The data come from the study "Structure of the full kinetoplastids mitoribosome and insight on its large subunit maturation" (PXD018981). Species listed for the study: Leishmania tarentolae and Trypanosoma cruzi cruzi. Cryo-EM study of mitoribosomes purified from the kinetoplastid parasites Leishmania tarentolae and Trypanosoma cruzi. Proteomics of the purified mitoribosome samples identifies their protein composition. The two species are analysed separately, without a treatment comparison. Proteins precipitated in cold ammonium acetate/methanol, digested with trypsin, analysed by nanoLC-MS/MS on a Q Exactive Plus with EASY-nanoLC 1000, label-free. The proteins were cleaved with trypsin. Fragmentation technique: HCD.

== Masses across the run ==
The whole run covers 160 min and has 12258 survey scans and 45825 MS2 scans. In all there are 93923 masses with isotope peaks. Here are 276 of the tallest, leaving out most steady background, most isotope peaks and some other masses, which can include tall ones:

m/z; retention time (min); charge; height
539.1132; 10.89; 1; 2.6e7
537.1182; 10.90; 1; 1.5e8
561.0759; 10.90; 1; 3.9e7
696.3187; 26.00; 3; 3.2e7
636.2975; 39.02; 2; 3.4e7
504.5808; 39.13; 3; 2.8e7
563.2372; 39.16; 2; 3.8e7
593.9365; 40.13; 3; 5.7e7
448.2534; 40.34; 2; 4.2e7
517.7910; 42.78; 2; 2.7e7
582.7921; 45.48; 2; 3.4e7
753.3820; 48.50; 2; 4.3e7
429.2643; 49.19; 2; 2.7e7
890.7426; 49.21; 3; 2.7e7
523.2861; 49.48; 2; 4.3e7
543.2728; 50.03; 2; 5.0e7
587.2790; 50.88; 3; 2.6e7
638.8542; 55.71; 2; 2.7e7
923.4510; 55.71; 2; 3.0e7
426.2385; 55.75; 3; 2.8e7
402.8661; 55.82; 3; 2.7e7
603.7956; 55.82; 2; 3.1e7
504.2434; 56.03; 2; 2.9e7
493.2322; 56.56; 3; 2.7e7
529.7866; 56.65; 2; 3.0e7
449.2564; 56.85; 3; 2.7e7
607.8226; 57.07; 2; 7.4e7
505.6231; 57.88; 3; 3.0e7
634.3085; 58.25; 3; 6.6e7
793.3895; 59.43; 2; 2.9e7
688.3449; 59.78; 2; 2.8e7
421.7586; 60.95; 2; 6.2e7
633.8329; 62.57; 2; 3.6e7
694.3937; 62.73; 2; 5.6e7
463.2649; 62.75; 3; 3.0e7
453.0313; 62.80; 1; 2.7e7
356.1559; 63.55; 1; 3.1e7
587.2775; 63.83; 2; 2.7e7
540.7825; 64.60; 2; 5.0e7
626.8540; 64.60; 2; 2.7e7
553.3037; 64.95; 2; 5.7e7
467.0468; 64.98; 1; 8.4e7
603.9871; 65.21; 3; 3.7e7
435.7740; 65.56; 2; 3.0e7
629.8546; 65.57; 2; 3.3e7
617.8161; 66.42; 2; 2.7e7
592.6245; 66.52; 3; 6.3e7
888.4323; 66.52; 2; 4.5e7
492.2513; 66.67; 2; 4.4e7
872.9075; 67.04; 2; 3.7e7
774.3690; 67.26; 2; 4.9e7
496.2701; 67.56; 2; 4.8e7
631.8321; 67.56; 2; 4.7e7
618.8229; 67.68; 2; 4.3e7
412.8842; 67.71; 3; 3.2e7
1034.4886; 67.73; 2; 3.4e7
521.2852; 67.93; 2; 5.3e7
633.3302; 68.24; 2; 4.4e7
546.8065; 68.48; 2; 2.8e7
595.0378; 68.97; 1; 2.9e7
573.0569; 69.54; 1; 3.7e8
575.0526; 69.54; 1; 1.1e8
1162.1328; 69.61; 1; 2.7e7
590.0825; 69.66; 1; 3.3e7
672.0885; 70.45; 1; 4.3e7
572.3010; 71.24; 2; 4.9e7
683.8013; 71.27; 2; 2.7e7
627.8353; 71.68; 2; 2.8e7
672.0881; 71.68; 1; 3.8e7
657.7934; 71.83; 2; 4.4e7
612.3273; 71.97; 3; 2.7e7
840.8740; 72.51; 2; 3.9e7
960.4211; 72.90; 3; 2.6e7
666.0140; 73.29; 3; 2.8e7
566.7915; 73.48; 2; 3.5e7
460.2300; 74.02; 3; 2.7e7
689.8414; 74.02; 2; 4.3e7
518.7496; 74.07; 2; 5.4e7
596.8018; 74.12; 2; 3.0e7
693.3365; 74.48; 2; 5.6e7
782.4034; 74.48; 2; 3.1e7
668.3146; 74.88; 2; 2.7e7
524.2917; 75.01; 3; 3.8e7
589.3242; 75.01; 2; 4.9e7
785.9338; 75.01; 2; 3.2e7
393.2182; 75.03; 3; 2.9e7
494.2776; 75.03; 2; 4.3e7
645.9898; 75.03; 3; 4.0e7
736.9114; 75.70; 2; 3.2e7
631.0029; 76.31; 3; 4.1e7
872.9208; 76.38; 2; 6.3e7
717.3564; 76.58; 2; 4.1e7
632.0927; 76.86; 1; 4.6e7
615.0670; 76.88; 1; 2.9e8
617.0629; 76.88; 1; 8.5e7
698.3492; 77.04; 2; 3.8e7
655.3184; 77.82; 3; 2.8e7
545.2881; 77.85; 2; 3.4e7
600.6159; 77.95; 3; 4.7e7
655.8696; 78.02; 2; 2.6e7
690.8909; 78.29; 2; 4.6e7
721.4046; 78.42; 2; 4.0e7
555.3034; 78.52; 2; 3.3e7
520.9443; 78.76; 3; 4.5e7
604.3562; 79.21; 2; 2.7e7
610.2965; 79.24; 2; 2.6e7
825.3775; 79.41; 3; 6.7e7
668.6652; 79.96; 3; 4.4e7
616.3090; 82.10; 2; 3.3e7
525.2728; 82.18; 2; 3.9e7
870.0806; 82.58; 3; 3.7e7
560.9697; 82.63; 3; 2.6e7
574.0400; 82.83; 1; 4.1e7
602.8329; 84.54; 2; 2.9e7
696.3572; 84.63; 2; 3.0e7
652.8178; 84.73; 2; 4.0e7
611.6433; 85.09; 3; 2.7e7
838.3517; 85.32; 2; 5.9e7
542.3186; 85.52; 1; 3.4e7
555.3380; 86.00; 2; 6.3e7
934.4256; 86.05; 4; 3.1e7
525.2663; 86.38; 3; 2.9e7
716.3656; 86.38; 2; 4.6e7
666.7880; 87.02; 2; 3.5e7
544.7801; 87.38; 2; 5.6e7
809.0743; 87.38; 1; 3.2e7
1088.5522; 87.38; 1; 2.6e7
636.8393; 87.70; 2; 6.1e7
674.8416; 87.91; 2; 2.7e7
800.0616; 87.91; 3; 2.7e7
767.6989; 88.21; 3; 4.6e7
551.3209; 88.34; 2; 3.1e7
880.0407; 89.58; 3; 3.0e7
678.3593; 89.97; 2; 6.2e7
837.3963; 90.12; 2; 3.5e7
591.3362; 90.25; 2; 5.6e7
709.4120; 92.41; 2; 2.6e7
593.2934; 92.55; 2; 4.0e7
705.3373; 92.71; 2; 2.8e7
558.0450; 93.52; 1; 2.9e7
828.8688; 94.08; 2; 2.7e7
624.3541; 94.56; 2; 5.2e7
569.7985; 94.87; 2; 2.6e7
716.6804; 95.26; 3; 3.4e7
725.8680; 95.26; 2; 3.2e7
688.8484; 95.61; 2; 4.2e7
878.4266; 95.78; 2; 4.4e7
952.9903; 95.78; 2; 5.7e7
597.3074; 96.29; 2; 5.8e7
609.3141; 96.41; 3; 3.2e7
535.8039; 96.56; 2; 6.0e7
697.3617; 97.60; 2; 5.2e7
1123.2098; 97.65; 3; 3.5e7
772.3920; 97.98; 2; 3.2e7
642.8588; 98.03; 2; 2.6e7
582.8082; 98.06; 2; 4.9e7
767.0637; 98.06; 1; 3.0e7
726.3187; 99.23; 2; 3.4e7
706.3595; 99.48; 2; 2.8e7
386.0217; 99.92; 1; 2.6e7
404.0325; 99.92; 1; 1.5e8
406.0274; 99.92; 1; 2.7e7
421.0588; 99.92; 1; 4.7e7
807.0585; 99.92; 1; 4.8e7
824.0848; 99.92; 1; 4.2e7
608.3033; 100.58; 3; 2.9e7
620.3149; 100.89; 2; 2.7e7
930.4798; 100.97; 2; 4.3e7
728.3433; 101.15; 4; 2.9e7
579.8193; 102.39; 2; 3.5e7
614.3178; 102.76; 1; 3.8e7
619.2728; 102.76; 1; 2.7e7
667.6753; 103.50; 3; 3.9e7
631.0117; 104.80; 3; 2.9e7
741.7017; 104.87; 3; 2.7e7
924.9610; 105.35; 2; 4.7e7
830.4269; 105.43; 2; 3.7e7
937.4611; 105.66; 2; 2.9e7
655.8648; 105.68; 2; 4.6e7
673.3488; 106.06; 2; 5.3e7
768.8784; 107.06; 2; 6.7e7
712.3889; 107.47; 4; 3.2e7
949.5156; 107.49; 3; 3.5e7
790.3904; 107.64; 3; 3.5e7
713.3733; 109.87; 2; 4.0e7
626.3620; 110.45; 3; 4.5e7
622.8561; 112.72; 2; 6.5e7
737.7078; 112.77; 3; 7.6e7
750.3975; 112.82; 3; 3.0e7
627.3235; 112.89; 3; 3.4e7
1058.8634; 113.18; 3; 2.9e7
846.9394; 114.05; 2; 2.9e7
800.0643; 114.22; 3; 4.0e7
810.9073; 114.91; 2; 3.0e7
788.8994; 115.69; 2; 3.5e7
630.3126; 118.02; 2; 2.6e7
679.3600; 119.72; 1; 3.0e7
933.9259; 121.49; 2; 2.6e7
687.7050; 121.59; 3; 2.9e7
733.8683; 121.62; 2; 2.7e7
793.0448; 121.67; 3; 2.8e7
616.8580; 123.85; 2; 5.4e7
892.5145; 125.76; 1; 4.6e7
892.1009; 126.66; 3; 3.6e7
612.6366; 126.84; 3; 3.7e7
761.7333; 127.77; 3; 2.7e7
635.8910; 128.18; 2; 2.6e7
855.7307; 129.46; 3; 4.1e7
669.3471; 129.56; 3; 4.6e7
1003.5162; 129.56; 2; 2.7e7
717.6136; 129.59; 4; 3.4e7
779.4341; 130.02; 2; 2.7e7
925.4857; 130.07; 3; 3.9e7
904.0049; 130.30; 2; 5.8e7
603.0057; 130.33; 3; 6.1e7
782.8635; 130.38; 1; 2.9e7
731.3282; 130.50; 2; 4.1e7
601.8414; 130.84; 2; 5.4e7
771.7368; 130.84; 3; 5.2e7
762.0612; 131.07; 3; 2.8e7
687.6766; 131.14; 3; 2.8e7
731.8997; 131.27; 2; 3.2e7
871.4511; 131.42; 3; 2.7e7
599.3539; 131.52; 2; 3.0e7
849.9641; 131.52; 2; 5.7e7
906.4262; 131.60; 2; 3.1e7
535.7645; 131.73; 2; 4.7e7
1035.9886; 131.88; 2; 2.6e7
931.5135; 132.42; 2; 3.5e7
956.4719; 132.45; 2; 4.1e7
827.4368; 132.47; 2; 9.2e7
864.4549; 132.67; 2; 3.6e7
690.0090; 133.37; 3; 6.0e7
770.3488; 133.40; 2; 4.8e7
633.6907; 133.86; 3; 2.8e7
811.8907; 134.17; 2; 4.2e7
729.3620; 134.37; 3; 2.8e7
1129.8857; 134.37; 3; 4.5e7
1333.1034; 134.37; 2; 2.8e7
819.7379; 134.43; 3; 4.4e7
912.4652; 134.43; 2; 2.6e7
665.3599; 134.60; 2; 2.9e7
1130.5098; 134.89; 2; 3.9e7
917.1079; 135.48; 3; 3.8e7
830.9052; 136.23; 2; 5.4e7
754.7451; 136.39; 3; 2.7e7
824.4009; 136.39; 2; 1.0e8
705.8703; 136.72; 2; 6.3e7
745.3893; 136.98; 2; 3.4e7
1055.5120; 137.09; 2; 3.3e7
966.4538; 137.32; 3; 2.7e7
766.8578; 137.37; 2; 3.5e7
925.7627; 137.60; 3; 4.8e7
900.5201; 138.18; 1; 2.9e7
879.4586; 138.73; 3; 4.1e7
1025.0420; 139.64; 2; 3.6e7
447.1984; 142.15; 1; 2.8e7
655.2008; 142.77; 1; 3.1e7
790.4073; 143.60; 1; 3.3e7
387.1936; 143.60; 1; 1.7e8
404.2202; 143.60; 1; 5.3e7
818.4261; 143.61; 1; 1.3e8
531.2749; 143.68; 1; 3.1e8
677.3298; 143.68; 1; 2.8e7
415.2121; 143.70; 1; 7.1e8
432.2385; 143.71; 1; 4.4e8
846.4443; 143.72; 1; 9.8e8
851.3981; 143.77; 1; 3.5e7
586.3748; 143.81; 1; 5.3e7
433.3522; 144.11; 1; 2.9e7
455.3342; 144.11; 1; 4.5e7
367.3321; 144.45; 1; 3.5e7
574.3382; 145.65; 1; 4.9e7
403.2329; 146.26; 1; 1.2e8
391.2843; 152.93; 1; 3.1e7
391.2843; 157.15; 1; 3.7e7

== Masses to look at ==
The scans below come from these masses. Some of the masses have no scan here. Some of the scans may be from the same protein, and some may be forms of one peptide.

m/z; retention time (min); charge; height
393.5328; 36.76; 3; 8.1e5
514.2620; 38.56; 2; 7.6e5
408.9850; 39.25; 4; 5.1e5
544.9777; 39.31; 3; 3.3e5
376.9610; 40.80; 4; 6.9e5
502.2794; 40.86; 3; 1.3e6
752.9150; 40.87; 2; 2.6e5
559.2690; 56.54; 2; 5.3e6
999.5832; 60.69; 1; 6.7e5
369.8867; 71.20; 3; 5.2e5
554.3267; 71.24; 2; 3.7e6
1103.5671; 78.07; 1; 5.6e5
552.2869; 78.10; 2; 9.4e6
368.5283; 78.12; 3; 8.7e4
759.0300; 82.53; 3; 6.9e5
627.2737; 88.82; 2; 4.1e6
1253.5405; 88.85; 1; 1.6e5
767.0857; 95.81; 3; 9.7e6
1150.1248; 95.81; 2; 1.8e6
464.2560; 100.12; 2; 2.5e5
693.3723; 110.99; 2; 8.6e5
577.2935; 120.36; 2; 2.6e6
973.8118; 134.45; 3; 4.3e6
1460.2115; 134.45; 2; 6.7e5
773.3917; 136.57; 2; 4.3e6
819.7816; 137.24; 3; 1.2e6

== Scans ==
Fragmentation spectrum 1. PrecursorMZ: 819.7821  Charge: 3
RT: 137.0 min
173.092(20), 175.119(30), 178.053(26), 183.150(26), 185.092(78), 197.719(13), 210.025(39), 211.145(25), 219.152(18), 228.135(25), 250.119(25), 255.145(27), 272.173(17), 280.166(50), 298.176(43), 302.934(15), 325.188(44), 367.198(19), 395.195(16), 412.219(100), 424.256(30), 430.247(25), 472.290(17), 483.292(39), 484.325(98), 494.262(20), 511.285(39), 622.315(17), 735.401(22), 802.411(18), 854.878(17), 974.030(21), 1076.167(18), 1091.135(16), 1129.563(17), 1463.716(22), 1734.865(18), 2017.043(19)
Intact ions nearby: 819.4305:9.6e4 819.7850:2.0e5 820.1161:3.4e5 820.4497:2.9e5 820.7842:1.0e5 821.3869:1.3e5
Rank 1: SPLNVGALPAEDPLRAWADVLPR (90%)
Source protein: SET domain-containing protein (LtaPh_0914400, A0A640K9U0)
Ions assigned: 175.12 = y1 | 272.17 = y2 | 484.33 = y4 | 974.03 = y18++ | 185.09 = b2 | 298.18 = b3 | 412.22 = b4 | 511.29 = b5 | 255.15 = y2-NH3 | 280.17 = b3-H2O | 395.20 = b4-NH3 | 494.26 = b5-NH3 | 622.32 = b7-NH3 | 735.40 = b8-NH3 | 483.29 = a5 | 183.15 = internal-PL-CO | 211.15 = internal-PL | 228.14 = internal-LN | 325.19 = internal-PLN | 424.26 = internal-PLNV

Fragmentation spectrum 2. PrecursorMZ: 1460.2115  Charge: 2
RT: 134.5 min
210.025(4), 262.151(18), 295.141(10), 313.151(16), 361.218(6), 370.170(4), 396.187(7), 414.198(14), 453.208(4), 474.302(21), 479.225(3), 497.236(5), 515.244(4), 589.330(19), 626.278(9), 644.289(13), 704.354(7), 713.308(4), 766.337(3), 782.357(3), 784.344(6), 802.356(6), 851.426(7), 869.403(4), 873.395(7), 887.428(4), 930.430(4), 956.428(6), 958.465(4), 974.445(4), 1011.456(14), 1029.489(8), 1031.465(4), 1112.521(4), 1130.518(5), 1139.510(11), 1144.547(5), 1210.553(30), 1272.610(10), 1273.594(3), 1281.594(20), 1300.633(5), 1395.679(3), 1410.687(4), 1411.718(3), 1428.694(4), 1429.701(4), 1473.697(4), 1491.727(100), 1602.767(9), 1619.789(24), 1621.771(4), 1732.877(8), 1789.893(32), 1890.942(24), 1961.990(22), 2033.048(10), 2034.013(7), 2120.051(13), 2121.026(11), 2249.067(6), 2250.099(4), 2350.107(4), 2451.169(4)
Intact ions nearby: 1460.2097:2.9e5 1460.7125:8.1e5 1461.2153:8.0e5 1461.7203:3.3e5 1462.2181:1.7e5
Rank 1: GVPSQTTESAATGLQPLAAQC(+57.02)FDDLVSR (99%)
Source protein: SET domain-containing protein (LtaPh_0914400, A0A640K9U0)
Ions assigned: 262.15 = y2 | 361.22 = y3 | 474.30 = y4 | 589.33 = y5 | 704.35 = y6 | 851.43 = y7 | 1011.46 = y8 | 1139.51 = y9 | 1210.55 = y10 | 1281.59 = y11 | 1491.73 = y13 | 1619.79 = y14 | 1732.88 = y15 | 1789.89 = y16 | 1890.94 = y17 | 1961.99 = y18 | 2033.05 = y19 | 2120.05 = y20 | 2249.07 = y21 | 2350.11 = y22 | 2451.17 = y23 | 958.47 = b10 | 1029.49 = b11 | 1130.52 = b12 | 1300.63 = b14 | 1428.69 = b15 | 1473.70 = y13-H2O | 1602.77 = y14-NH3 | 782.36 = b8-H2O | 869.40 = b9-H2O | 1112.52 = b12-H2O | 1410.69 = b15-H2O | 295.14 = internal-PSQ-H2O | 313.15 = internal-PSQ | 414.20 = internal-PSQT | 515.24 = internal-PSQTT | 644.29 = internal-PSQTTE | 1429.70 = b15 isotope

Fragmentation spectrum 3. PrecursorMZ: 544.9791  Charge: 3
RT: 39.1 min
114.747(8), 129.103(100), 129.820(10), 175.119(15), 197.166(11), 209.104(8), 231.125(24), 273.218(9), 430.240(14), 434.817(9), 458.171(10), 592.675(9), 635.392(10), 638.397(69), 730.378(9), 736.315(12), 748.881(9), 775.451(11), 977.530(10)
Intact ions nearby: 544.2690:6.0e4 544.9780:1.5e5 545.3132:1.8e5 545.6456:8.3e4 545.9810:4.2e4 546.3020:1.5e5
Rank 1: KLQGSTDKHPGLVPR (90%)
Source protein: Uncharacterized protein (LtaPh_3120600, A0A640KP81)
Ions assigned: 175.12 = y1 | 638.40 = y6 | 775.45 = y7 | 730.38 = b7 | 977.53 = b9-H2O

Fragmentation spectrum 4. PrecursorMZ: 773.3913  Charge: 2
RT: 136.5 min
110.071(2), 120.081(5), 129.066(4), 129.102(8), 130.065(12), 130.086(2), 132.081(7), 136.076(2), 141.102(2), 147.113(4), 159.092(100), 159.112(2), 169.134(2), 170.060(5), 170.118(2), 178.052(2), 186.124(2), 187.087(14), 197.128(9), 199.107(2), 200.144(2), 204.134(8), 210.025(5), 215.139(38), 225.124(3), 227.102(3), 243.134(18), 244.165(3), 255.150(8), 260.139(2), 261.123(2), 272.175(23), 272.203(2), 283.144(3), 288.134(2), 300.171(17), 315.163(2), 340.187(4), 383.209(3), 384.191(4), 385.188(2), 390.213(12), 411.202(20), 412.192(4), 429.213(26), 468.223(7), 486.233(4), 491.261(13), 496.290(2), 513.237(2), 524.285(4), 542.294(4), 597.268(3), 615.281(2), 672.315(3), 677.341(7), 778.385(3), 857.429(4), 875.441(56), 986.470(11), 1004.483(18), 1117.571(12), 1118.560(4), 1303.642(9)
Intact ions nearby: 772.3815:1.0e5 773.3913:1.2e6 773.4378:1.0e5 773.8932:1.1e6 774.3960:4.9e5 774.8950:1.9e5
Rank 1: EIWLEPTWTWGK (99%)
Source protein: Uncharacterized protein (LtaPh_3120600, A0A640KP81)
Ions assigned: 147.11 = y1 | 204.13 = y2 | 390.21 = y3 | 491.26 = y4 | 677.34 = y5 | 778.39 = y6 | 875.44 = y7 | 1004.48 = y8 | 1117.57 = y9 | 1303.64 = y10 | 243.13 = b2 | 429.21 = b3 | 542.29 = b4 | 129.10 = y1-H2O | 130.09 = y1-NH3 | 186.12 = y2-H2O | 857.43 = y7-H2O | 986.47 = y8-H2O | 225.12 = b2-H2O | 411.20 = b3-H2O | 524.29 = b4-H2O | 215.14 = a2 | 199.11 = internal-PT | 227.10 = internal-EP | 260.14 = internal-TW-CO | 272.18 = internal-IW-CO | 288.13 = internal-TW | 300.17 = internal-IW | 340.19 = internal-LEP | 385.19 = internal-PTW | 486.23 = internal-PTWT | 672.32 = internal-PTWTW | 159.09 = imm(W)

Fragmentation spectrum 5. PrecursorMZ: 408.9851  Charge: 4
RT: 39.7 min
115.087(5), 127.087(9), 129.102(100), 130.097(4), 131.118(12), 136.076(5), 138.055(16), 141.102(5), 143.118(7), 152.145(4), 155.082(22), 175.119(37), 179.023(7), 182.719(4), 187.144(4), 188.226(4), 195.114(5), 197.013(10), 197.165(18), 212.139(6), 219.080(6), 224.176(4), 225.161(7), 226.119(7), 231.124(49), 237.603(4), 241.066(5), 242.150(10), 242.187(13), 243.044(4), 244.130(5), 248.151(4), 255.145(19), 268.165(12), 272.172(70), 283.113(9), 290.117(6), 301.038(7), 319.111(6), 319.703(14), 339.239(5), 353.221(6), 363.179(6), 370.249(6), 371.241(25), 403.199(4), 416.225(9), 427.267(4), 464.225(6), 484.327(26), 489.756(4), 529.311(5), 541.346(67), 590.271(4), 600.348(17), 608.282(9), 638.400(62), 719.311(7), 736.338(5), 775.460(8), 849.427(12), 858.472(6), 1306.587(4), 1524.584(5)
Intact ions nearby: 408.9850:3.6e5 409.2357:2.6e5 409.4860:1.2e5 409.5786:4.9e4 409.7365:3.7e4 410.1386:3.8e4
Same neutral mass as scan 3, in a different charge state. Shared peaks include scan 3's y1, y6 and y7.
Rank 1: KLQGSTDKHPGLVPR (99%)
Source protein: Uncharacterized protein (LtaPh_3120600, A0A640KP81)
Ions assigned: 175.12 = y1 | 272.17 = y2 | 371.24 = y3 | 484.33 = y4 | 541.35 = y5 | 638.40 = y6 | 319.70 = y6++ | 775.46 = y7 | 242.19 = b2 | 370.25 = b3 | 427.27 = b4 | 858.47 = b8 | 255.15 = y2-NH3 | 224.18 = b2-H2O | 225.16 = b2-NH3 | 353.22 = b3-NH3 | 489.76 = b9-NH3++ | 127.09 = internal-PG-CO | 155.08 = internal-PG | 242.15 = internal-LQ | 244.13 = internal-DK | 268.17 = internal-PGL

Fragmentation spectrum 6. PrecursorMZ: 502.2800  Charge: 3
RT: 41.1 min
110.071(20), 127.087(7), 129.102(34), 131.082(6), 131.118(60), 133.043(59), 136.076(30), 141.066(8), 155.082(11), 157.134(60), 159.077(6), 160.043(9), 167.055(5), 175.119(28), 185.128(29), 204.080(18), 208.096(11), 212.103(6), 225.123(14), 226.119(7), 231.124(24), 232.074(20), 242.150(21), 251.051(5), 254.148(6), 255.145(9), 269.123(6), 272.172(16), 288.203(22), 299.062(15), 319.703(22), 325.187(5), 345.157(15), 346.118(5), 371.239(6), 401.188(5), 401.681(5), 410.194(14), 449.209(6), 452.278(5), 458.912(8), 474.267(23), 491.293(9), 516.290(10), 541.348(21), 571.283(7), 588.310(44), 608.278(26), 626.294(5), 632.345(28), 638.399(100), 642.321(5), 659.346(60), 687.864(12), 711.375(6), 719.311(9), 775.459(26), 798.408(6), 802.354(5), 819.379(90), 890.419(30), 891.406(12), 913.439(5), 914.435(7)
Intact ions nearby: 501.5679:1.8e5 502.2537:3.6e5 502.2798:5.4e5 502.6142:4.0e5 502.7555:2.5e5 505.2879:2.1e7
Against scan 5, this peptide measures about 128.09 Da lighter. Shared peaks include that scan's y1, y2, y3, y5, y6, y6++ and y7. Shifted by that mass: that scan's b3 to 242.15 (b2 here).
Rank 1: LQGSTDKHPGLVPR (99%)
Source protein: Uncharacterized protein (LtaPh_3120600, A0A640KP81)
Ions assigned: 175.12 = y1 | 272.17 = y2 | 371.24 = y3 | 541.35 = y5 | 638.40 = y6 | 319.70 = y6++ | 775.46 = y7 | 452.28 = y8++ | 632.35 = y12++ | 242.15 = b2 | 255.15 = y2-NH3 | 687.86 = y13-NH3++ | 225.12 = b2-NH3 | 110.07 = imm(H)

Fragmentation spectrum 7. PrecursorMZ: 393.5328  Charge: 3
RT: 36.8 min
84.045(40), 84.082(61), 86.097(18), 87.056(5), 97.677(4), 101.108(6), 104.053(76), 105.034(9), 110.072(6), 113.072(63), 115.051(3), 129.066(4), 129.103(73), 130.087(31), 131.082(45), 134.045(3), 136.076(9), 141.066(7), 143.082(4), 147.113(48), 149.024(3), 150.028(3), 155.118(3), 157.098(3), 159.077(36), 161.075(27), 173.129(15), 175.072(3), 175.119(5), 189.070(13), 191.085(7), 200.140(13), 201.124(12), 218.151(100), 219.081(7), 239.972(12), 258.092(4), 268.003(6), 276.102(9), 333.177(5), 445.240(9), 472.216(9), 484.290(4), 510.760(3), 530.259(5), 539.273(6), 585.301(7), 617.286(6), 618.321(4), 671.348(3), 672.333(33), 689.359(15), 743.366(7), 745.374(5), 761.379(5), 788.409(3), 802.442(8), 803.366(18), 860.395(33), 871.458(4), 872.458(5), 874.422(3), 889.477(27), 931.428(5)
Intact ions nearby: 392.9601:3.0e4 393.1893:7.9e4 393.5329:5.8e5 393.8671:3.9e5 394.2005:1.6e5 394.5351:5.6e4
Rank 1: TGMSLAREDAK (99%)
Source protein: Uncharacterized protein (LtaPh_3120600, A0A640KP81)
Ions assigned: 147.11 = y1 | 218.15 = y2 | 333.18 = y3 | 618.32 = y5 | 689.36 = y6 | 802.44 = y7 | 889.48 = y8 | 445.24 = y8++ | 510.76 = y9++ | 539.27 = y10++ | 159.08 = b2 | 129.10 = y1-H2O | 130.09 = y1-NH3 | 200.14 = y2-H2O | 201.12 = y2-NH3 | 671.35 = y6-H2O | 672.33 = y6-NH3 | 871.46 = y8-H2O | 141.07 = b2-H2O | 131.08 = a2 | 161.08 = internal-GM-CO | 189.07 = internal-GM | 191.09 = internal-MS-CO | 219.08 = internal-MS | 258.09 = internal-GMS-H2O | 276.10 = internal-GMS | 472.22 = internal-ARED | 84.05 = imm(E-H2O) | 84.08 = imm(K-NH3) | 86.10 = imm(L/I) | 101.11 = imm(K) | 104.05 = imm(M)

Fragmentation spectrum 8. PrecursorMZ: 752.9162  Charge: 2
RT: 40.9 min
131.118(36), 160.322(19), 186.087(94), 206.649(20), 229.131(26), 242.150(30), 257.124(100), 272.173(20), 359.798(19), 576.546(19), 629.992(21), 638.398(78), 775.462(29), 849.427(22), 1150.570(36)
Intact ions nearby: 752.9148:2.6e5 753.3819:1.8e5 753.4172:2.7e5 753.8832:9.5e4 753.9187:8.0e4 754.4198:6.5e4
Same neutral mass as scan 6, in a different charge state and at about the same time. The peaks in common include that scan's b2, y2, y6 and y7.
Rank 1: LQGSTDKHPGLVPR (90%)
Source protein: Uncharacterized protein (LtaPh_3120600, A0A640KP81)
Ions assigned: 272.17 = y2 | 638.40 = y6 | 775.46 = y7 | 242.15 = b2 | 849.43 = b8-H2O

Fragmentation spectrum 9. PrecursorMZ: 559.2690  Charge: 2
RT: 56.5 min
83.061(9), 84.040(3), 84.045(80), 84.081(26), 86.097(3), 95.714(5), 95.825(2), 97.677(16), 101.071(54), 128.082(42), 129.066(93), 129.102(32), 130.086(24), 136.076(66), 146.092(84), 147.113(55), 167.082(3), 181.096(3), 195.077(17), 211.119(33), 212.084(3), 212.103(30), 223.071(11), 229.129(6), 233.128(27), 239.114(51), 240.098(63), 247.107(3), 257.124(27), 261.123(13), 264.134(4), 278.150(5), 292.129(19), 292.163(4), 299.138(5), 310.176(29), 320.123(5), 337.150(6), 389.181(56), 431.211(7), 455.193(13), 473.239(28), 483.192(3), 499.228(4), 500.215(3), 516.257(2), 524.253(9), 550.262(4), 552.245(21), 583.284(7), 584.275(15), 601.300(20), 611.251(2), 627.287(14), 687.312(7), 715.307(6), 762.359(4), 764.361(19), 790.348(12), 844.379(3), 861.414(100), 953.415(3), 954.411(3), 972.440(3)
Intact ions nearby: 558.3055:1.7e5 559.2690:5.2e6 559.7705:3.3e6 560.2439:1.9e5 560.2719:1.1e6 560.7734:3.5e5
Rank 1: QQPYQYYK (99%)
Source protein: Uncharacterized protein (LtaPh_3120600, A0A640KP81)
Ions assigned: 147.11 = y1 | 310.18 = y2 | 473.24 = y3 | 601.30 = y4 | 764.36 = y5 | 861.41 = y6 | 431.21 = y6++ | 257.12 = b2 | 129.10 = y1-H2O | 130.09 = y1-NH3 | 583.28 = y4-H2O | 584.28 = y4-NH3 | 972.44 = y7-NH3 | 239.11 = b2-H2O | 240.10 = b2-NH3 | 337.15 = b3-NH3 | 499.23 = b4-H2O | 500.22 = b4-NH3 | 627.29 = b5-H2O | 790.35 = b6-H2O | 953.42 = b7-H2O | 101.07 = a1 | 229.13 = a2 | 550.26 = precursor-H2O++ | 233.13 = internal-PY-CO | 261.12 = internal-PY | 264.13 = internal-YQ-CO | 292.13 = internal-YQ | 389.18 = internal-QPY | 455.19 = internal-YQY | 552.25 = internal-PYQY | 715.31 = internal-PYQYY | 84.05 = imm(Q-NH3) | 84.08 = imm(K-NH3) | 136.08 = imm(Y) | 954.41 = b7-H2O isotope

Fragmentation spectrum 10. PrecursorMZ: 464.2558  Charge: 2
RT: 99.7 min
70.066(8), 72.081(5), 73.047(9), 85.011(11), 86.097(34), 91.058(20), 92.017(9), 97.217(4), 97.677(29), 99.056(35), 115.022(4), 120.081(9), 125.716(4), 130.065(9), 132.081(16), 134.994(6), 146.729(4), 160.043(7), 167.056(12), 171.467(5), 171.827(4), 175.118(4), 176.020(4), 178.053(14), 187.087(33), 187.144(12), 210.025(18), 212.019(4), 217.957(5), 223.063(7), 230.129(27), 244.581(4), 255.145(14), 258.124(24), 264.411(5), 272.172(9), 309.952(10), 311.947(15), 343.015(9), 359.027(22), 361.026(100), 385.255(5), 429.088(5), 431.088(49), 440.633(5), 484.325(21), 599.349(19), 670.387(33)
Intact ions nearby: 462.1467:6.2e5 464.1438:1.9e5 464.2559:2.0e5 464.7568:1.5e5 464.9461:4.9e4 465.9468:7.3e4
Compared with scan 1, the neutral mass is about 1529.83 Da lighter. Recurring here: that scan's y1, y2 and y4.
Rank 1: AWADVLPR (99%)
Source protein: SET domain-containing protein (LtaPh_0914400, A0A640K9U0)
Ions assigned: 175.12 = y1 | 272.17 = y2 | 385.26 = y3 | 484.33 = y4 | 599.35 = y5 | 670.39 = y6 | 258.12 = b2 | 255.15 = y2-NH3 | 230.13 = a2 | 70.07 = imm(P) | 72.08 = imm(V) | 86.10 = imm(L/I)

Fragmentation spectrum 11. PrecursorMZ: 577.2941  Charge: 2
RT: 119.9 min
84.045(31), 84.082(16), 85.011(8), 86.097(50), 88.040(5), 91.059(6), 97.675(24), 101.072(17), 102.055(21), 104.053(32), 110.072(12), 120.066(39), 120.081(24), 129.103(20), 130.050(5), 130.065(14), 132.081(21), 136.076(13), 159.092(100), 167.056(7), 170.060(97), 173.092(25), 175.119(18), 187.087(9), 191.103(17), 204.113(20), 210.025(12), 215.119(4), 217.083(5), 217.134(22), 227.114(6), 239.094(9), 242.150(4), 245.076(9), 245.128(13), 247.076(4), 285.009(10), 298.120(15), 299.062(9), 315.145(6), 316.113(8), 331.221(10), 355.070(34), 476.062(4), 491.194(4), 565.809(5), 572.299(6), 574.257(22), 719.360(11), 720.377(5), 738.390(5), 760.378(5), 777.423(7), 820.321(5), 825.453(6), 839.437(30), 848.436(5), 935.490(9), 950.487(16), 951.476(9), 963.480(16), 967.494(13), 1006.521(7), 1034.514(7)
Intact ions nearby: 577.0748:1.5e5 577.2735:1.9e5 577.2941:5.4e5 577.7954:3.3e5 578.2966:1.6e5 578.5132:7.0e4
Rank 1: WQTRFPFAT (99%)
Source protein: Uncharacterized protein (LtaPh_3120600, A0A640KP81)
Ions assigned: 120.07 = y1 | 191.10 = y2 | 738.39 = y6 | 839.44 = y7 | 967.49 = y8 | 315.15 = b2 | 572.30 = b4 | 719.36 = b5 | 963.48 = b7 | 1034.51 = b8 | 102.06 = y1-H2O | 173.09 = y2-H2O | 720.38 = y6-H2O | 298.12 = b2-NH3 | 935.49 = a7 | 1006.52 = a8 | 84.05 = imm(Q-NH3) | 101.07 = imm(Q) | 120.08 = imm(F) | 159.09 = imm(W)

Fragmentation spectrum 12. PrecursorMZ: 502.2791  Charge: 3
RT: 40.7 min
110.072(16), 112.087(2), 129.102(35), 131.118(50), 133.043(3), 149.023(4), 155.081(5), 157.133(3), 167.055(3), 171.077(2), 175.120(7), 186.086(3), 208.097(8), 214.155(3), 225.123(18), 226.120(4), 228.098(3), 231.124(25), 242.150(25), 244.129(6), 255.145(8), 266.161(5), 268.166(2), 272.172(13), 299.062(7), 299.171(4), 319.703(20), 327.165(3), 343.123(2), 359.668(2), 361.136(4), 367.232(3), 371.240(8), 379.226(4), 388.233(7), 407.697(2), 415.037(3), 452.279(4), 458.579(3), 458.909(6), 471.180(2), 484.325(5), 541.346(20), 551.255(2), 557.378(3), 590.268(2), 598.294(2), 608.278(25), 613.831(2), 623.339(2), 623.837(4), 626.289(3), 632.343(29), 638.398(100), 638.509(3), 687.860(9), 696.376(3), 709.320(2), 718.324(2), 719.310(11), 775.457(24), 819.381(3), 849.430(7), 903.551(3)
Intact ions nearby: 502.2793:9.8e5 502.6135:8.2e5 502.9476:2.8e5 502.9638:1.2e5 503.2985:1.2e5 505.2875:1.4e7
The same neutral mass as scan 8, in a different charge state and at about the same time. Recurring here: scan 8's b2, y2, y6 and y7.
Rank 1: LQGSTDKHPGLVPR (99%)
Source protein: Uncharacterized protein (LtaPh_3120600, A0A640KP81)
Ions assigned: 175.12 = y1 | 272.17 = y2 | 371.24 = y3 | 484.33 = y4 | 541.35 = y5 | 638.40 = y6 | 319.70 = y6++ | 775.46 = y7 | 388.23 = y7++ | 903.55 = y8 | 452.28 = y8++ | 632.34 = y12++ | 696.38 = y13++ | 242.15 = b2 | 299.17 = b3 | 255.15 = y2-NH3 | 623.34 = y12-H2O++ | 687.86 = y13-NH3++ | 225.12 = b2-NH3 | 214.16 = a2 | 155.08 = internal-PG | 186.09 = internal-QG | 244.13 = internal-DK | 266.16 = internal-KH | 268.17 = internal-PGL | 361.14 = internal-GSTD | 367.23 = internal-PGLV | 110.07 = imm(H) | 112.09 = imm(R-NH3)

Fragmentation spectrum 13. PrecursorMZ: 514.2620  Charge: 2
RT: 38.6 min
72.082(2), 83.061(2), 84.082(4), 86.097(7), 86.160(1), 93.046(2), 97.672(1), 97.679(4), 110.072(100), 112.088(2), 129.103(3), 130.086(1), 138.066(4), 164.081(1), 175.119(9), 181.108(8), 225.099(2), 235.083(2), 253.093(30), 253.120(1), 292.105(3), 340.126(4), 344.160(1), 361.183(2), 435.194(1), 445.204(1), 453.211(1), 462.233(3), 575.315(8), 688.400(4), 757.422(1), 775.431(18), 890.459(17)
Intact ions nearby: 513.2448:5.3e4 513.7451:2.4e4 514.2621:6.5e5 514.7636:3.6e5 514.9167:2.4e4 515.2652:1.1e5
Rank 1: HDSILTGER (99%)
Source protein: SET domain-containing protein (LtaPh_0914400, A0A640K9U0)
Ions assigned: 175.12 = y1 | 361.18 = y3 | 462.23 = y4 | 575.32 = y5 | 688.40 = y6 | 775.43 = y7 | 890.46 = y8 | 253.09 = b2 | 340.13 = b3 | 453.21 = b4 | 344.16 = y3-NH3 | 445.20 = y4-NH3 | 757.42 = y7-H2O | 235.08 = b2-H2O | 225.10 = a2 | 86.10 = imm(L/I) | 110.07 = imm(H) | 112.09 = imm(R-NH3)

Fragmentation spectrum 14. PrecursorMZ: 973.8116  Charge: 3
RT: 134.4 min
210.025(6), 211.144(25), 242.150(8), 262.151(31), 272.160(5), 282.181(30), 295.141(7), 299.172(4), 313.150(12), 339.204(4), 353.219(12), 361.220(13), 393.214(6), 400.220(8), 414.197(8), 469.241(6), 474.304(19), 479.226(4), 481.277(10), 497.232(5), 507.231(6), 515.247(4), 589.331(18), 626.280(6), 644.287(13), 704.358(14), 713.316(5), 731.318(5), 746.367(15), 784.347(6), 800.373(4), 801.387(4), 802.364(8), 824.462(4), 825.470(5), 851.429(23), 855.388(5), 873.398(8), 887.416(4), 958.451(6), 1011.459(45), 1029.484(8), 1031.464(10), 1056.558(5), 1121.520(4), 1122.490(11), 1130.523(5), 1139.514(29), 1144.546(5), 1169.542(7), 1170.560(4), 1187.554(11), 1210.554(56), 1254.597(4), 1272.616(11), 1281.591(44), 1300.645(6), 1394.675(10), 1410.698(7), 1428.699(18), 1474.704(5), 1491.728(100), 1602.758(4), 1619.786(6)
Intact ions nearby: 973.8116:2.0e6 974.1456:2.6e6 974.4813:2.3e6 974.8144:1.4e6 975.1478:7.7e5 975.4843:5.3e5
Same neutral mass as scan 2, at another charge and at about the same time. Shared peaks include scan 2's y6, y7, y8, y9, y10, y11, y13 and y14.
Rank 1: GVPSQTTESAATGLQPLAAQC(+57.02)FDDLVSR (99%)
Source protein: SET domain-containing protein (LtaPh_0914400, A0A640K9U0)
Ions assigned: 262.15 = y2 | 361.22 = y3 | 474.30 = y4 | 589.33 = y5 | 704.36 = y6 | 851.43 = y7 | 1011.46 = y8 | 1139.51 = y9 | 1210.55 = y10 | 1281.59 = y11 | 1394.68 = y12 | 1491.73 = y13 | 746.37 = y13++ | 1619.79 = y14 | 469.24 = b5 | 800.37 = b8 | 887.42 = b9 | 958.45 = b10 | 1029.48 = b11 | 1187.55 = b13 | 1300.65 = b14 | 1428.70 = b15 | 497.23 = y8-H2O++ | 1122.49 = y9-NH3 | 1474.70 = y13-NH3 | 1602.76 = y14-NH3 | 801.39 = y14-H2O++ | 1169.54 = b13-H2O | 1410.70 = b15-H2O | 211.14 = internal-PL | 242.15 = internal-LQ | 272.16 = internal-TGL | 282.18 = internal-PLA | 295.14 = internal-PSQ-H2O | 299.17 = internal-GLQ | 313.15 = internal-PSQ | 339.20 = internal-LQP | 353.22 = internal-PLAA | 400.22 = internal-TGLQ | 414.20 = internal-PSQT | 481.28 = internal-PLAAQ | 515.25 = internal-PSQTT | 644.29 = internal-PSQTTE

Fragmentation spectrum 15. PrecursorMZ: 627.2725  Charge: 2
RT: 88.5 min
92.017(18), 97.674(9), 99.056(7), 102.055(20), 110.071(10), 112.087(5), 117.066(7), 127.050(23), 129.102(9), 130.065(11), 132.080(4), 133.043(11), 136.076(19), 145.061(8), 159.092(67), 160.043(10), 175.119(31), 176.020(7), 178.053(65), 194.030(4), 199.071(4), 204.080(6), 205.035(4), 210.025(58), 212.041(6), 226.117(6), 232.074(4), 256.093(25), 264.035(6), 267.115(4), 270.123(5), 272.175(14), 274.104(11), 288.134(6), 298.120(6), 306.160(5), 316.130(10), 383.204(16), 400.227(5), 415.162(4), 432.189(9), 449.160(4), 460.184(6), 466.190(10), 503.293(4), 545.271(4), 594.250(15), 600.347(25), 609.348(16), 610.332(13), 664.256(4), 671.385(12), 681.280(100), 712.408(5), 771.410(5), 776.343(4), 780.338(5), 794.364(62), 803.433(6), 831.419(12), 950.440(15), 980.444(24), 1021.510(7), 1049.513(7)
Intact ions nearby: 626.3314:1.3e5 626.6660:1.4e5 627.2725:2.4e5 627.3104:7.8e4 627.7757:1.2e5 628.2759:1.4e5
Rank 1: GSEWLSQC(+57.02)MR (99%)
Source protein: SET domain-containing protein (LtaPh_0914400, A0A640K9U0)
Ions assigned: 175.12 = y1 | 306.16 = y2 | 466.19 = y3 | 594.25 = y4 | 681.28 = y5 | 794.36 = y6 | 980.44 = y7 | 145.06 = b2 | 274.10 = b3 | 460.18 = b4 | 449.16 = y3-NH3 | 664.26 = y5-NH3 | 127.05 = b2-H2O | 256.09 = b3-H2O | 117.07 = a2 | 432.19 = a4 | 288.13 = internal-EW-CO | 298.12 = internal-EW-H2O | 316.13 = internal-EW | 102.06 = imm(E) | 112.09 = imm(R-NH3) | 133.04 = imm(C(cam)) | 159.09 = imm(W)

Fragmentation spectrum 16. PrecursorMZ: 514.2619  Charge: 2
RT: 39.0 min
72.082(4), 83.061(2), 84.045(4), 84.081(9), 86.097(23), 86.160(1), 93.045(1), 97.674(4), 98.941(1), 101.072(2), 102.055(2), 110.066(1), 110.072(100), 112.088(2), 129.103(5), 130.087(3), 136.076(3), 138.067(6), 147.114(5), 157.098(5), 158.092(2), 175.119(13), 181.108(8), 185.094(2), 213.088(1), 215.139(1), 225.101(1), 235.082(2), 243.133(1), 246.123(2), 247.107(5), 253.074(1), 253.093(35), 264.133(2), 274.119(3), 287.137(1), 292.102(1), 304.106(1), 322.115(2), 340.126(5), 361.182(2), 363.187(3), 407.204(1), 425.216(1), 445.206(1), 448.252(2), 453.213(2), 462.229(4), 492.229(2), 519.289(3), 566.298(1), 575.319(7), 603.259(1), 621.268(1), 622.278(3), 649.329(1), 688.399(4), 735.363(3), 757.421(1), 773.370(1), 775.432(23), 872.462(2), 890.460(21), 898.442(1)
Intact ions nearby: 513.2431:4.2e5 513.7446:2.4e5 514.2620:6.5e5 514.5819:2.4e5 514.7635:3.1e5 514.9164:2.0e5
The same precursor as scan 13 and at about the same time. The peaks in common include scan 13's b4, y1, y3, y4, y5, y6, y7 and y8.
Rank 1: HDSILTGER (99%)
Source protein: SET domain-containing protein (LtaPh_0914400, A0A640K9U0)
Ions assigned: 175.12 = y1 | 361.18 = y3 | 462.23 = y4 | 575.32 = y5 | 688.40 = y6 | 775.43 = y7 | 890.46 = y8 | 253.09 = b2 | 340.13 = b3 | 453.21 = b4 | 566.30 = b5 | 158.09 = y1-NH3 | 287.14 = y2-NH3 | 445.21 = y4-NH3 | 757.42 = y7-H2O | 235.08 = b2-H2O | 322.12 = b3-H2O | 649.33 = b6-H2O | 225.10 = a2 | 425.22 = a4 | 215.14 = internal-LT | 84.05 = imm(E-H2O) | 86.10 = imm(L/I) | 102.06 = imm(E) | 110.07 = imm(H) | 112.09 = imm(R-NH3)

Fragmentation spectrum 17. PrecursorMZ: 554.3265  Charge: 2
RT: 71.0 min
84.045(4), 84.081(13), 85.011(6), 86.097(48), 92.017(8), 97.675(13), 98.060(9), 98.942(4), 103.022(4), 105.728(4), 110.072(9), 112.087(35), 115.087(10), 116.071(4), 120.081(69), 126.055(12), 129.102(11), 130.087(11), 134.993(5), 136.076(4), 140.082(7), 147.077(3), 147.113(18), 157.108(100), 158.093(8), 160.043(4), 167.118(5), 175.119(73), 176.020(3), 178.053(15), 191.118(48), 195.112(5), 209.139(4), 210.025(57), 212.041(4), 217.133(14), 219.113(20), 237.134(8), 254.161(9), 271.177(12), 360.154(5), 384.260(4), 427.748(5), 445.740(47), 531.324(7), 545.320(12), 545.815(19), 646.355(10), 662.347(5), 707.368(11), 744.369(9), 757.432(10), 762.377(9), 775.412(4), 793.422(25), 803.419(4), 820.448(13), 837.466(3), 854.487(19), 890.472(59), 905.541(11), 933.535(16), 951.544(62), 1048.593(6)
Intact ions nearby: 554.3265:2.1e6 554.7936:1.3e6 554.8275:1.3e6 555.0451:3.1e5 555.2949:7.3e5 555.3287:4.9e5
Rank 1: RPPPMGALLR (99%)
Source protein: SET domain-containing protein (LtaPh_0914400, A0A640K9U0)
Ions assigned: 175.12 = y1 | 757.43 = y7 | 854.49 = y8 | 427.75 = y8++ | 951.54 = y9 | 254.16 = b2 | 707.37 = b7 | 820.45 = b8 | 933.54 = b9 | 157.11 = y1-H2O | 158.09 = y1-NH3 | 271.18 = y2-NH3 | 384.26 = y3-NH3 | 837.47 = y8-NH3 | 237.13 = b2-NH3 | 803.42 = b8-NH3 | 905.54 = a9 | 545.32 = precursor-H2O++ | 545.82 = precursor-NH3++ | 86.10 = imm(L/I) | 112.09 = imm(R-NH3)

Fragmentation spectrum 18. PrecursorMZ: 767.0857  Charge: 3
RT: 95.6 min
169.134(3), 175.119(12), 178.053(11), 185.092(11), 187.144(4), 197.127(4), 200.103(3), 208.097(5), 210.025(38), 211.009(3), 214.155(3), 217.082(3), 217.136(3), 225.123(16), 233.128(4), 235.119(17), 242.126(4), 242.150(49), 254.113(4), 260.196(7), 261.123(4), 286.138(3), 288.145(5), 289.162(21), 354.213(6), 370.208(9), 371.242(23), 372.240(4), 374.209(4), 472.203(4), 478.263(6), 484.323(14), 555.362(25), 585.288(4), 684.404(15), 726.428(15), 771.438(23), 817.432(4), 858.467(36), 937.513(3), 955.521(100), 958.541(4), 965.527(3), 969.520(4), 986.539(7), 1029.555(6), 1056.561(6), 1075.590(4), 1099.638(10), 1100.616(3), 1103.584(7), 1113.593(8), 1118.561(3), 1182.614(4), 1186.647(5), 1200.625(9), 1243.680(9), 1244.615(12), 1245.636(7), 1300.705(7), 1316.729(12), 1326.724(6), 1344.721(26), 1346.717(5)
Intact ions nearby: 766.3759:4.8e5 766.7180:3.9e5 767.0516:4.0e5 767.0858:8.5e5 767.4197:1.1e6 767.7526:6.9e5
Rank 1: LQQTVRPYLSGTPSSEALPVR (99%)
Source protein: SET domain-containing protein (LtaPh_0914400, A0A640K9U0)
Ions assigned: 175.12 = y1 | 371.24 = y3 | 484.32 = y4 | 555.36 = y5 | 684.40 = y6 | 771.44 = y7 | 858.47 = y8 | 955.52 = y9 | 478.26 = y9++ | 1056.56 = y10 | 1113.59 = y11 | 1200.63 = y12 | 965.53 = y18++ | 1029.56 = y19++ | 242.15 = b2 | 370.21 = b3 | 726.43 = b6 | 986.54 = b8 | 1099.64 = b9 | 1186.65 = b10 | 1243.68 = b11 | 1344.72 = b12 | 354.21 = y3-NH3 | 937.51 = y9-H2O | 1182.61 = y12-H2O | 225.12 = b2-NH3 | 969.52 = b8-NH3 | 1326.72 = b12-H2O | 214.16 = a2 | 958.54 = a8 | 1316.73 = a12 | 169.13 = internal-PV-CO | 185.09 = internal-PS | 197.13 = internal-PV | 217.08 = internal-SE | 233.13 = internal-PY-CO | 261.12 = internal-PY | 286.14 = internal-TPS | 374.21 = internal-PYL | 472.20 = internal-PSSEA | 585.29 = internal-PSSEAL

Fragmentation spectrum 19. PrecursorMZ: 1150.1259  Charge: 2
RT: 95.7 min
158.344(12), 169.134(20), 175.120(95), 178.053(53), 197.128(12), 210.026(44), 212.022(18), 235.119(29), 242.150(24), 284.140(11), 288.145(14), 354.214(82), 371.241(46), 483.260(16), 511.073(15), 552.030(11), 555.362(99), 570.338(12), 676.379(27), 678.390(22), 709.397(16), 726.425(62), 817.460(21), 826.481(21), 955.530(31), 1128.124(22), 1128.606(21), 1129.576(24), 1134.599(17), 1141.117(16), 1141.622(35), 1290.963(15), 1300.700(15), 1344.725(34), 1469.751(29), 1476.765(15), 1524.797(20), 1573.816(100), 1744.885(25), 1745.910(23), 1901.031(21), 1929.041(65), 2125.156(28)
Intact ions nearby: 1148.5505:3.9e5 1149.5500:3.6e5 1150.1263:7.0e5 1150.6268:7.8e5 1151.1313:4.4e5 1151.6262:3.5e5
Same neutral mass as scan 18, in a different charge state and at about the same time. Shared peaks include scan 18's b2, b6, b12, y1, y3, y5 and y9.
Rank 1: LQQTVRPYLSGTPSSEALPVR (90%)
Source protein: SET domain-containing protein (LtaPh_0914400, A0A640K9U0)
Ions assigned: 175.12 = y1 | 371.24 = y3 | 555.36 = y5 | 955.53 = y9 | 1476.77 = y14 | 1573.82 = y15 | 242.15 = b2 | 726.43 = b6 | 1344.73 = b12 | 1744.89 = b16 | 2125.16 = b20 | 354.21 = y3-NH3 | 709.40 = b6-NH3 | 1141.12 = precursor-H2O++ | 1141.62 = precursor-NH3++ | 169.13 = internal-PV-CO | 197.13 = internal-PV

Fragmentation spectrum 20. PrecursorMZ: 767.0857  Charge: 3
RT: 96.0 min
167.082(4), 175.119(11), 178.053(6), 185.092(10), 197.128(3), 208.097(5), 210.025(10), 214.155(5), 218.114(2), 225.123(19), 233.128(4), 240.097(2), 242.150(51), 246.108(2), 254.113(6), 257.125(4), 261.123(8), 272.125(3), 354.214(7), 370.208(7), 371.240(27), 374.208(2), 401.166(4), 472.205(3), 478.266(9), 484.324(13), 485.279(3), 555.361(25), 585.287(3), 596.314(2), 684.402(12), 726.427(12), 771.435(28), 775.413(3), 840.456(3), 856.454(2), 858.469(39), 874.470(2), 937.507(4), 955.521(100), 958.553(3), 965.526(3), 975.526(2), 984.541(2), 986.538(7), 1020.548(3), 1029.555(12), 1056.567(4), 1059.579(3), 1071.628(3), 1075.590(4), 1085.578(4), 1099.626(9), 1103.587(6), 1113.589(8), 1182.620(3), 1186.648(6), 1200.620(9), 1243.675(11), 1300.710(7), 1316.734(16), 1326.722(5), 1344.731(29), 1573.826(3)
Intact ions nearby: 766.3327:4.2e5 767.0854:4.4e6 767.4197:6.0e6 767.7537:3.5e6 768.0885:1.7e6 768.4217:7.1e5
Same precursor as scan 18 and at about the same time. Recurring here: scan 18's y8, y9, y9++, y10, y11, y12, y18++ and y19++.
Rank 1: LQQTVRPYLSGTPSSEALPVR (99%)
Source protein: SET domain-containing protein (LtaPh_0914400, A0A640K9U0)
Ions assigned: 175.12 = y1 | 371.24 = y3 | 484.32 = y4 | 555.36 = y5 | 684.40 = y6 | 771.44 = y7 | 858.47 = y8 | 955.52 = y9 | 478.27 = y9++ | 1056.57 = y10 | 1113.59 = y11 | 1200.62 = y12 | 1573.83 = y15 | 965.53 = y18++ | 1029.56 = y19++ | 242.15 = b2 | 370.21 = b3 | 726.43 = b6 | 986.54 = b8 | 1099.63 = b9 | 1186.65 = b10 | 1243.68 = b11 | 1344.73 = b12 | 354.21 = y3-NH3 | 840.46 = y8-H2O | 937.51 = y9-H2O | 1182.62 = y12-H2O | 856.45 = y16-H2O++ | 1020.55 = y19-H2O++ | 225.12 = b2-NH3 | 1326.72 = b12-H2O | 214.16 = a2 | 958.55 = a8 | 1071.63 = a9 | 1316.73 = a12 | 167.08 = internal-PS-H2O | 185.09 = internal-PS | 197.13 = internal-PV | 233.13 = internal-PY-CO | 246.11 = internal-SGT | 254.11 = internal-PSS-H2O | 257.13 = internal-QQ | 261.12 = internal-PY | 272.13 = internal-PSS | 374.21 = internal-PYL | 401.17 = internal-PSSE | 472.21 = internal-PSSEA | 485.28 = internal-QTVR | 585.29 = internal-PSSEAL

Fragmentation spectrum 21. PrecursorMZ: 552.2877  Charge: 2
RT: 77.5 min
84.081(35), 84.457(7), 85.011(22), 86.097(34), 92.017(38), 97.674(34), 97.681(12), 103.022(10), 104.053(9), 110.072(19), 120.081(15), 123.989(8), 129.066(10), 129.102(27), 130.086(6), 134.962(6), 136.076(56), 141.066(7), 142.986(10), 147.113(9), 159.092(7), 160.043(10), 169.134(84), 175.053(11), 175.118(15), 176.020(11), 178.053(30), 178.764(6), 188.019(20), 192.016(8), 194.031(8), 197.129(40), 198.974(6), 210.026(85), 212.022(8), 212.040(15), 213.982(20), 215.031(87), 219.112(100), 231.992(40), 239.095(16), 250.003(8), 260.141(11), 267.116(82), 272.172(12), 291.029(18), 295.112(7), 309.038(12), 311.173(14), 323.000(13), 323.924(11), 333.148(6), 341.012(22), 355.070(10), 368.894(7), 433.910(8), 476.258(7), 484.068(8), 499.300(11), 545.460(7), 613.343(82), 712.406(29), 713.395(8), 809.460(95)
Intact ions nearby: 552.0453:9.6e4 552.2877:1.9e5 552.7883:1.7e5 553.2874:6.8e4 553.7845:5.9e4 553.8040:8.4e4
Rank 1: YMPVNINPR (99%)
Source protein: Uncharacterized protein (LtaPh_3120600, A0A640KP81)
Ions assigned: 175.12 = y1 | 272.17 = y2 | 499.30 = y4 | 613.34 = y5 | 712.41 = y6 | 809.46 = y7 | 295.11 = b2 | 267.12 = a2 | 311.17 = internal-PVN | 86.10 = imm(L/I) | 104.05 = imm(M) | 136.08 = imm(Y)

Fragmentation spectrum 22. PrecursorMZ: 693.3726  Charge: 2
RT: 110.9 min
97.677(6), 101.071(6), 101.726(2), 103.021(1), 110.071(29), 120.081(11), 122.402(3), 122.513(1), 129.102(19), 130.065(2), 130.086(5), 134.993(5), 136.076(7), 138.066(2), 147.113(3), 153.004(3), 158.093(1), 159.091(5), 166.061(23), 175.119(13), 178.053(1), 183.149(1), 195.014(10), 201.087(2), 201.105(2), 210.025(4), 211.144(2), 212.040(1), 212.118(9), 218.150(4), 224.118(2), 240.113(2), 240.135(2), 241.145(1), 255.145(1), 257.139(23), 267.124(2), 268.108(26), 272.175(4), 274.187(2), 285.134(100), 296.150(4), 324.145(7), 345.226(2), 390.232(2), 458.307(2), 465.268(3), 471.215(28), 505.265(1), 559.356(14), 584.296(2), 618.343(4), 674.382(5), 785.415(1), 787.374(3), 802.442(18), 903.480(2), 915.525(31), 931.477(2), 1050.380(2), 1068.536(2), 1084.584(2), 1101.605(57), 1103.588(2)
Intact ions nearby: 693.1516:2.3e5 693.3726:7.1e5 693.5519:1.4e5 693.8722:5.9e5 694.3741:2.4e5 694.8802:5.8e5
Rank 1: FHWIQDTLAVR (99%)
Source protein: Uncharacterized protein (LtaPh_3120600, A0A640KP81)
Ions assigned: 175.12 = y1 | 274.19 = y2 | 345.23 = y3 | 458.31 = y4 | 559.36 = y5 | 674.38 = y6 | 802.44 = y7 | 915.53 = y8 | 1101.61 = y9 | 285.13 = b2 | 471.22 = b3 | 584.30 = b4 | 158.09 = y1-NH3 | 785.42 = y7-NH3 | 1084.58 = y9-NH3 | 267.12 = b2-H2O | 257.14 = a2 | 296.15 = internal-HW-CO | 324.15 = internal-HW | 101.07 = imm(Q) | 110.07 = imm(H) | 120.08 = imm(F) | 159.09 = imm(W)

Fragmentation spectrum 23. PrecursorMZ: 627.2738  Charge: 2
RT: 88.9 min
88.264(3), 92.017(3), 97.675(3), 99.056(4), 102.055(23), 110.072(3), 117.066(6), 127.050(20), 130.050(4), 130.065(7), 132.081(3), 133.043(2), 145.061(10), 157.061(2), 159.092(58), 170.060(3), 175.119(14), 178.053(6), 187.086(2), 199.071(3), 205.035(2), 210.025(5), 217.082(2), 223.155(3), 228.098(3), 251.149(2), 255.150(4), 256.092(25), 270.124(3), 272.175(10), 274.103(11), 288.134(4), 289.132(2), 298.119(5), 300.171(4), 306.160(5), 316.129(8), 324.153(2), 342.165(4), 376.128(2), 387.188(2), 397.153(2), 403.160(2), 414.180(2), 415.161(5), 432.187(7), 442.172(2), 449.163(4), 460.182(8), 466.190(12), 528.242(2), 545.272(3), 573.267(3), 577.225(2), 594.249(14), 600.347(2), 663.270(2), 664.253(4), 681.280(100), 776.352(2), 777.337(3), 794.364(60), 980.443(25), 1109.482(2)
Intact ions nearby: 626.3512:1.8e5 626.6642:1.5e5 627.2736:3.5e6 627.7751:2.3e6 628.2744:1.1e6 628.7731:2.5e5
The same precursor as scan 15 and at about the same time. The peaks in common include scan 15's b4, y1, y2, y3, y4, y5, y6 and y7.
Rank 1: GSEWLSQC(+57.02)MR (99%)
Source protein: SET domain-containing protein (LtaPh_0914400, A0A640K9U0)
Ions assigned: 175.12 = y1 | 306.16 = y2 | 466.19 = y3 | 594.25 = y4 | 681.28 = y5 | 794.36 = y6 | 980.44 = y7 | 1109.48 = y8 | 145.06 = b2 | 274.10 = b3 | 460.18 = b4 | 573.27 = b5 | 289.13 = y2-NH3 | 449.16 = y3-NH3 | 577.23 = y4-NH3 | 663.27 = y5-H2O | 664.25 = y5-NH3 | 776.35 = y6-H2O | 777.34 = y6-NH3 | 127.05 = b2-H2O | 256.09 = b3-H2O | 442.17 = b4-H2O | 117.07 = a2 | 432.19 = a4 | 545.27 = a5 | 199.07 = internal-SE-H2O | 217.08 = internal-SE | 272.18 = internal-WL-CO | 288.13 = internal-EW-CO | 298.12 = internal-EW-H2O | 300.17 = internal-WL | 316.13 = internal-EW | 376.13 = internal-SQC(+57.02) | 403.16 = internal-SEW | 102.06 = imm(E) | 133.04 = imm(C(cam)) | 159.09 = imm(W)

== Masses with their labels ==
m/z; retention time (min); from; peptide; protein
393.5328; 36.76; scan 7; TGMSLAREDAK; Uncharacterized protein (A0A640KP81)
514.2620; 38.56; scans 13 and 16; HDSILTGER; SET domain-containing protein (A0A640K9U0)
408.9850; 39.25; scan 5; KLQGSTDKHPGLVPR; Uncharacterized protein (A0A640KP81)
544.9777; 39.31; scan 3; KLQGSTDKHPGLVPR; Uncharacterized protein (A0A640KP81)
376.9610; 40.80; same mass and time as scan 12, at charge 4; LQGSTDKHPGLVPR; Uncharacterized protein (A0A640KP81)
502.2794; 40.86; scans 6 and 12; LQGSTDKHPGLVPR; Uncharacterized protein (A0A640KP81)
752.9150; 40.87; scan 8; LQGSTDKHPGLVPR; Uncharacterized protein (A0A640KP81)
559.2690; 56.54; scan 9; QQPYQYYK; Uncharacterized protein (A0A640KP81)
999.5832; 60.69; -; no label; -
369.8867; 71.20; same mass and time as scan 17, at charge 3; RPPPMGALLR; SET domain-containing protein (A0A640K9U0)
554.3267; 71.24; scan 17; RPPPMGALLR; SET domain-containing protein (A0A640K9U0)
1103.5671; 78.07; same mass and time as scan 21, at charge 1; YMPVNINPR; Uncharacterized protein (A0A640KP81)
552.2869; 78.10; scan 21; YMPVNINPR; Uncharacterized protein (A0A640KP81)
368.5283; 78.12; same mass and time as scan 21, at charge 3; YMPVNINPR; Uncharacterized protein (A0A640KP81)
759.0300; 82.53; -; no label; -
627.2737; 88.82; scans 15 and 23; GSEWLSQC(+57.02)MR; SET domain-containing protein (A0A640K9U0)
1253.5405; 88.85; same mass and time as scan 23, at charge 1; GSEWLSQC(+57.02)MR; SET domain-containing protein (A0A640K9U0)
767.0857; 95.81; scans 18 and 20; LQQTVRPYLSGTPSSEALPVR; SET domain-containing protein (A0A640K9U0)
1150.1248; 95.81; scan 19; LQQTVRPYLSGTPSSEALPVR; SET domain-containing protein (A0A640K9U0)
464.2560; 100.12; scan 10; AWADVLPR; SET domain-containing protein (A0A640K9U0)
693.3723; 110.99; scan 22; FHWIQDTLAVR; Uncharacterized protein (A0A640KP81)
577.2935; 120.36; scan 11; WQTRFPFAT; Uncharacterized protein (A0A640KP81)
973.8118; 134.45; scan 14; GVPSQTTESAATGLQPLAAQC(+57.02)FDDLVSR; SET domain-containing protein (A0A640K9U0)
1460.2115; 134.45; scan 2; GVPSQTTESAATGLQPLAAQC(+57.02)FDDLVSR; SET domain-containing protein (A0A640K9U0)
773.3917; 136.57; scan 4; EIWLEPTWTWGK; Uncharacterized protein (A0A640KP81)
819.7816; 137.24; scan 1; SPLNVGALPAEDPLRAWADVLPR; SET domain-containing protein (A0A640K9U0)

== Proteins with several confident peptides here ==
- Scans 1, 2, 10, 13, 14, 15, 16, 17, 18, 19, 20 and 23: 7 peptides of SET domain-containing protein (LtaPh_0914400, A0A640K9U0). These scans cover residues 10-19, 26-46, 65-73, 84-111 and 143-175 of its 574 residues.
- Scans 3, 4, 5, 6, 7, 8, 9, 11, 12, 21 and 22: 8 peptides of Uncharacterized protein (LtaPh_3120600, A0A640KP81). These scans cover residues 52-66, 78-88, 100-139 and 178-186 of its 186 residues.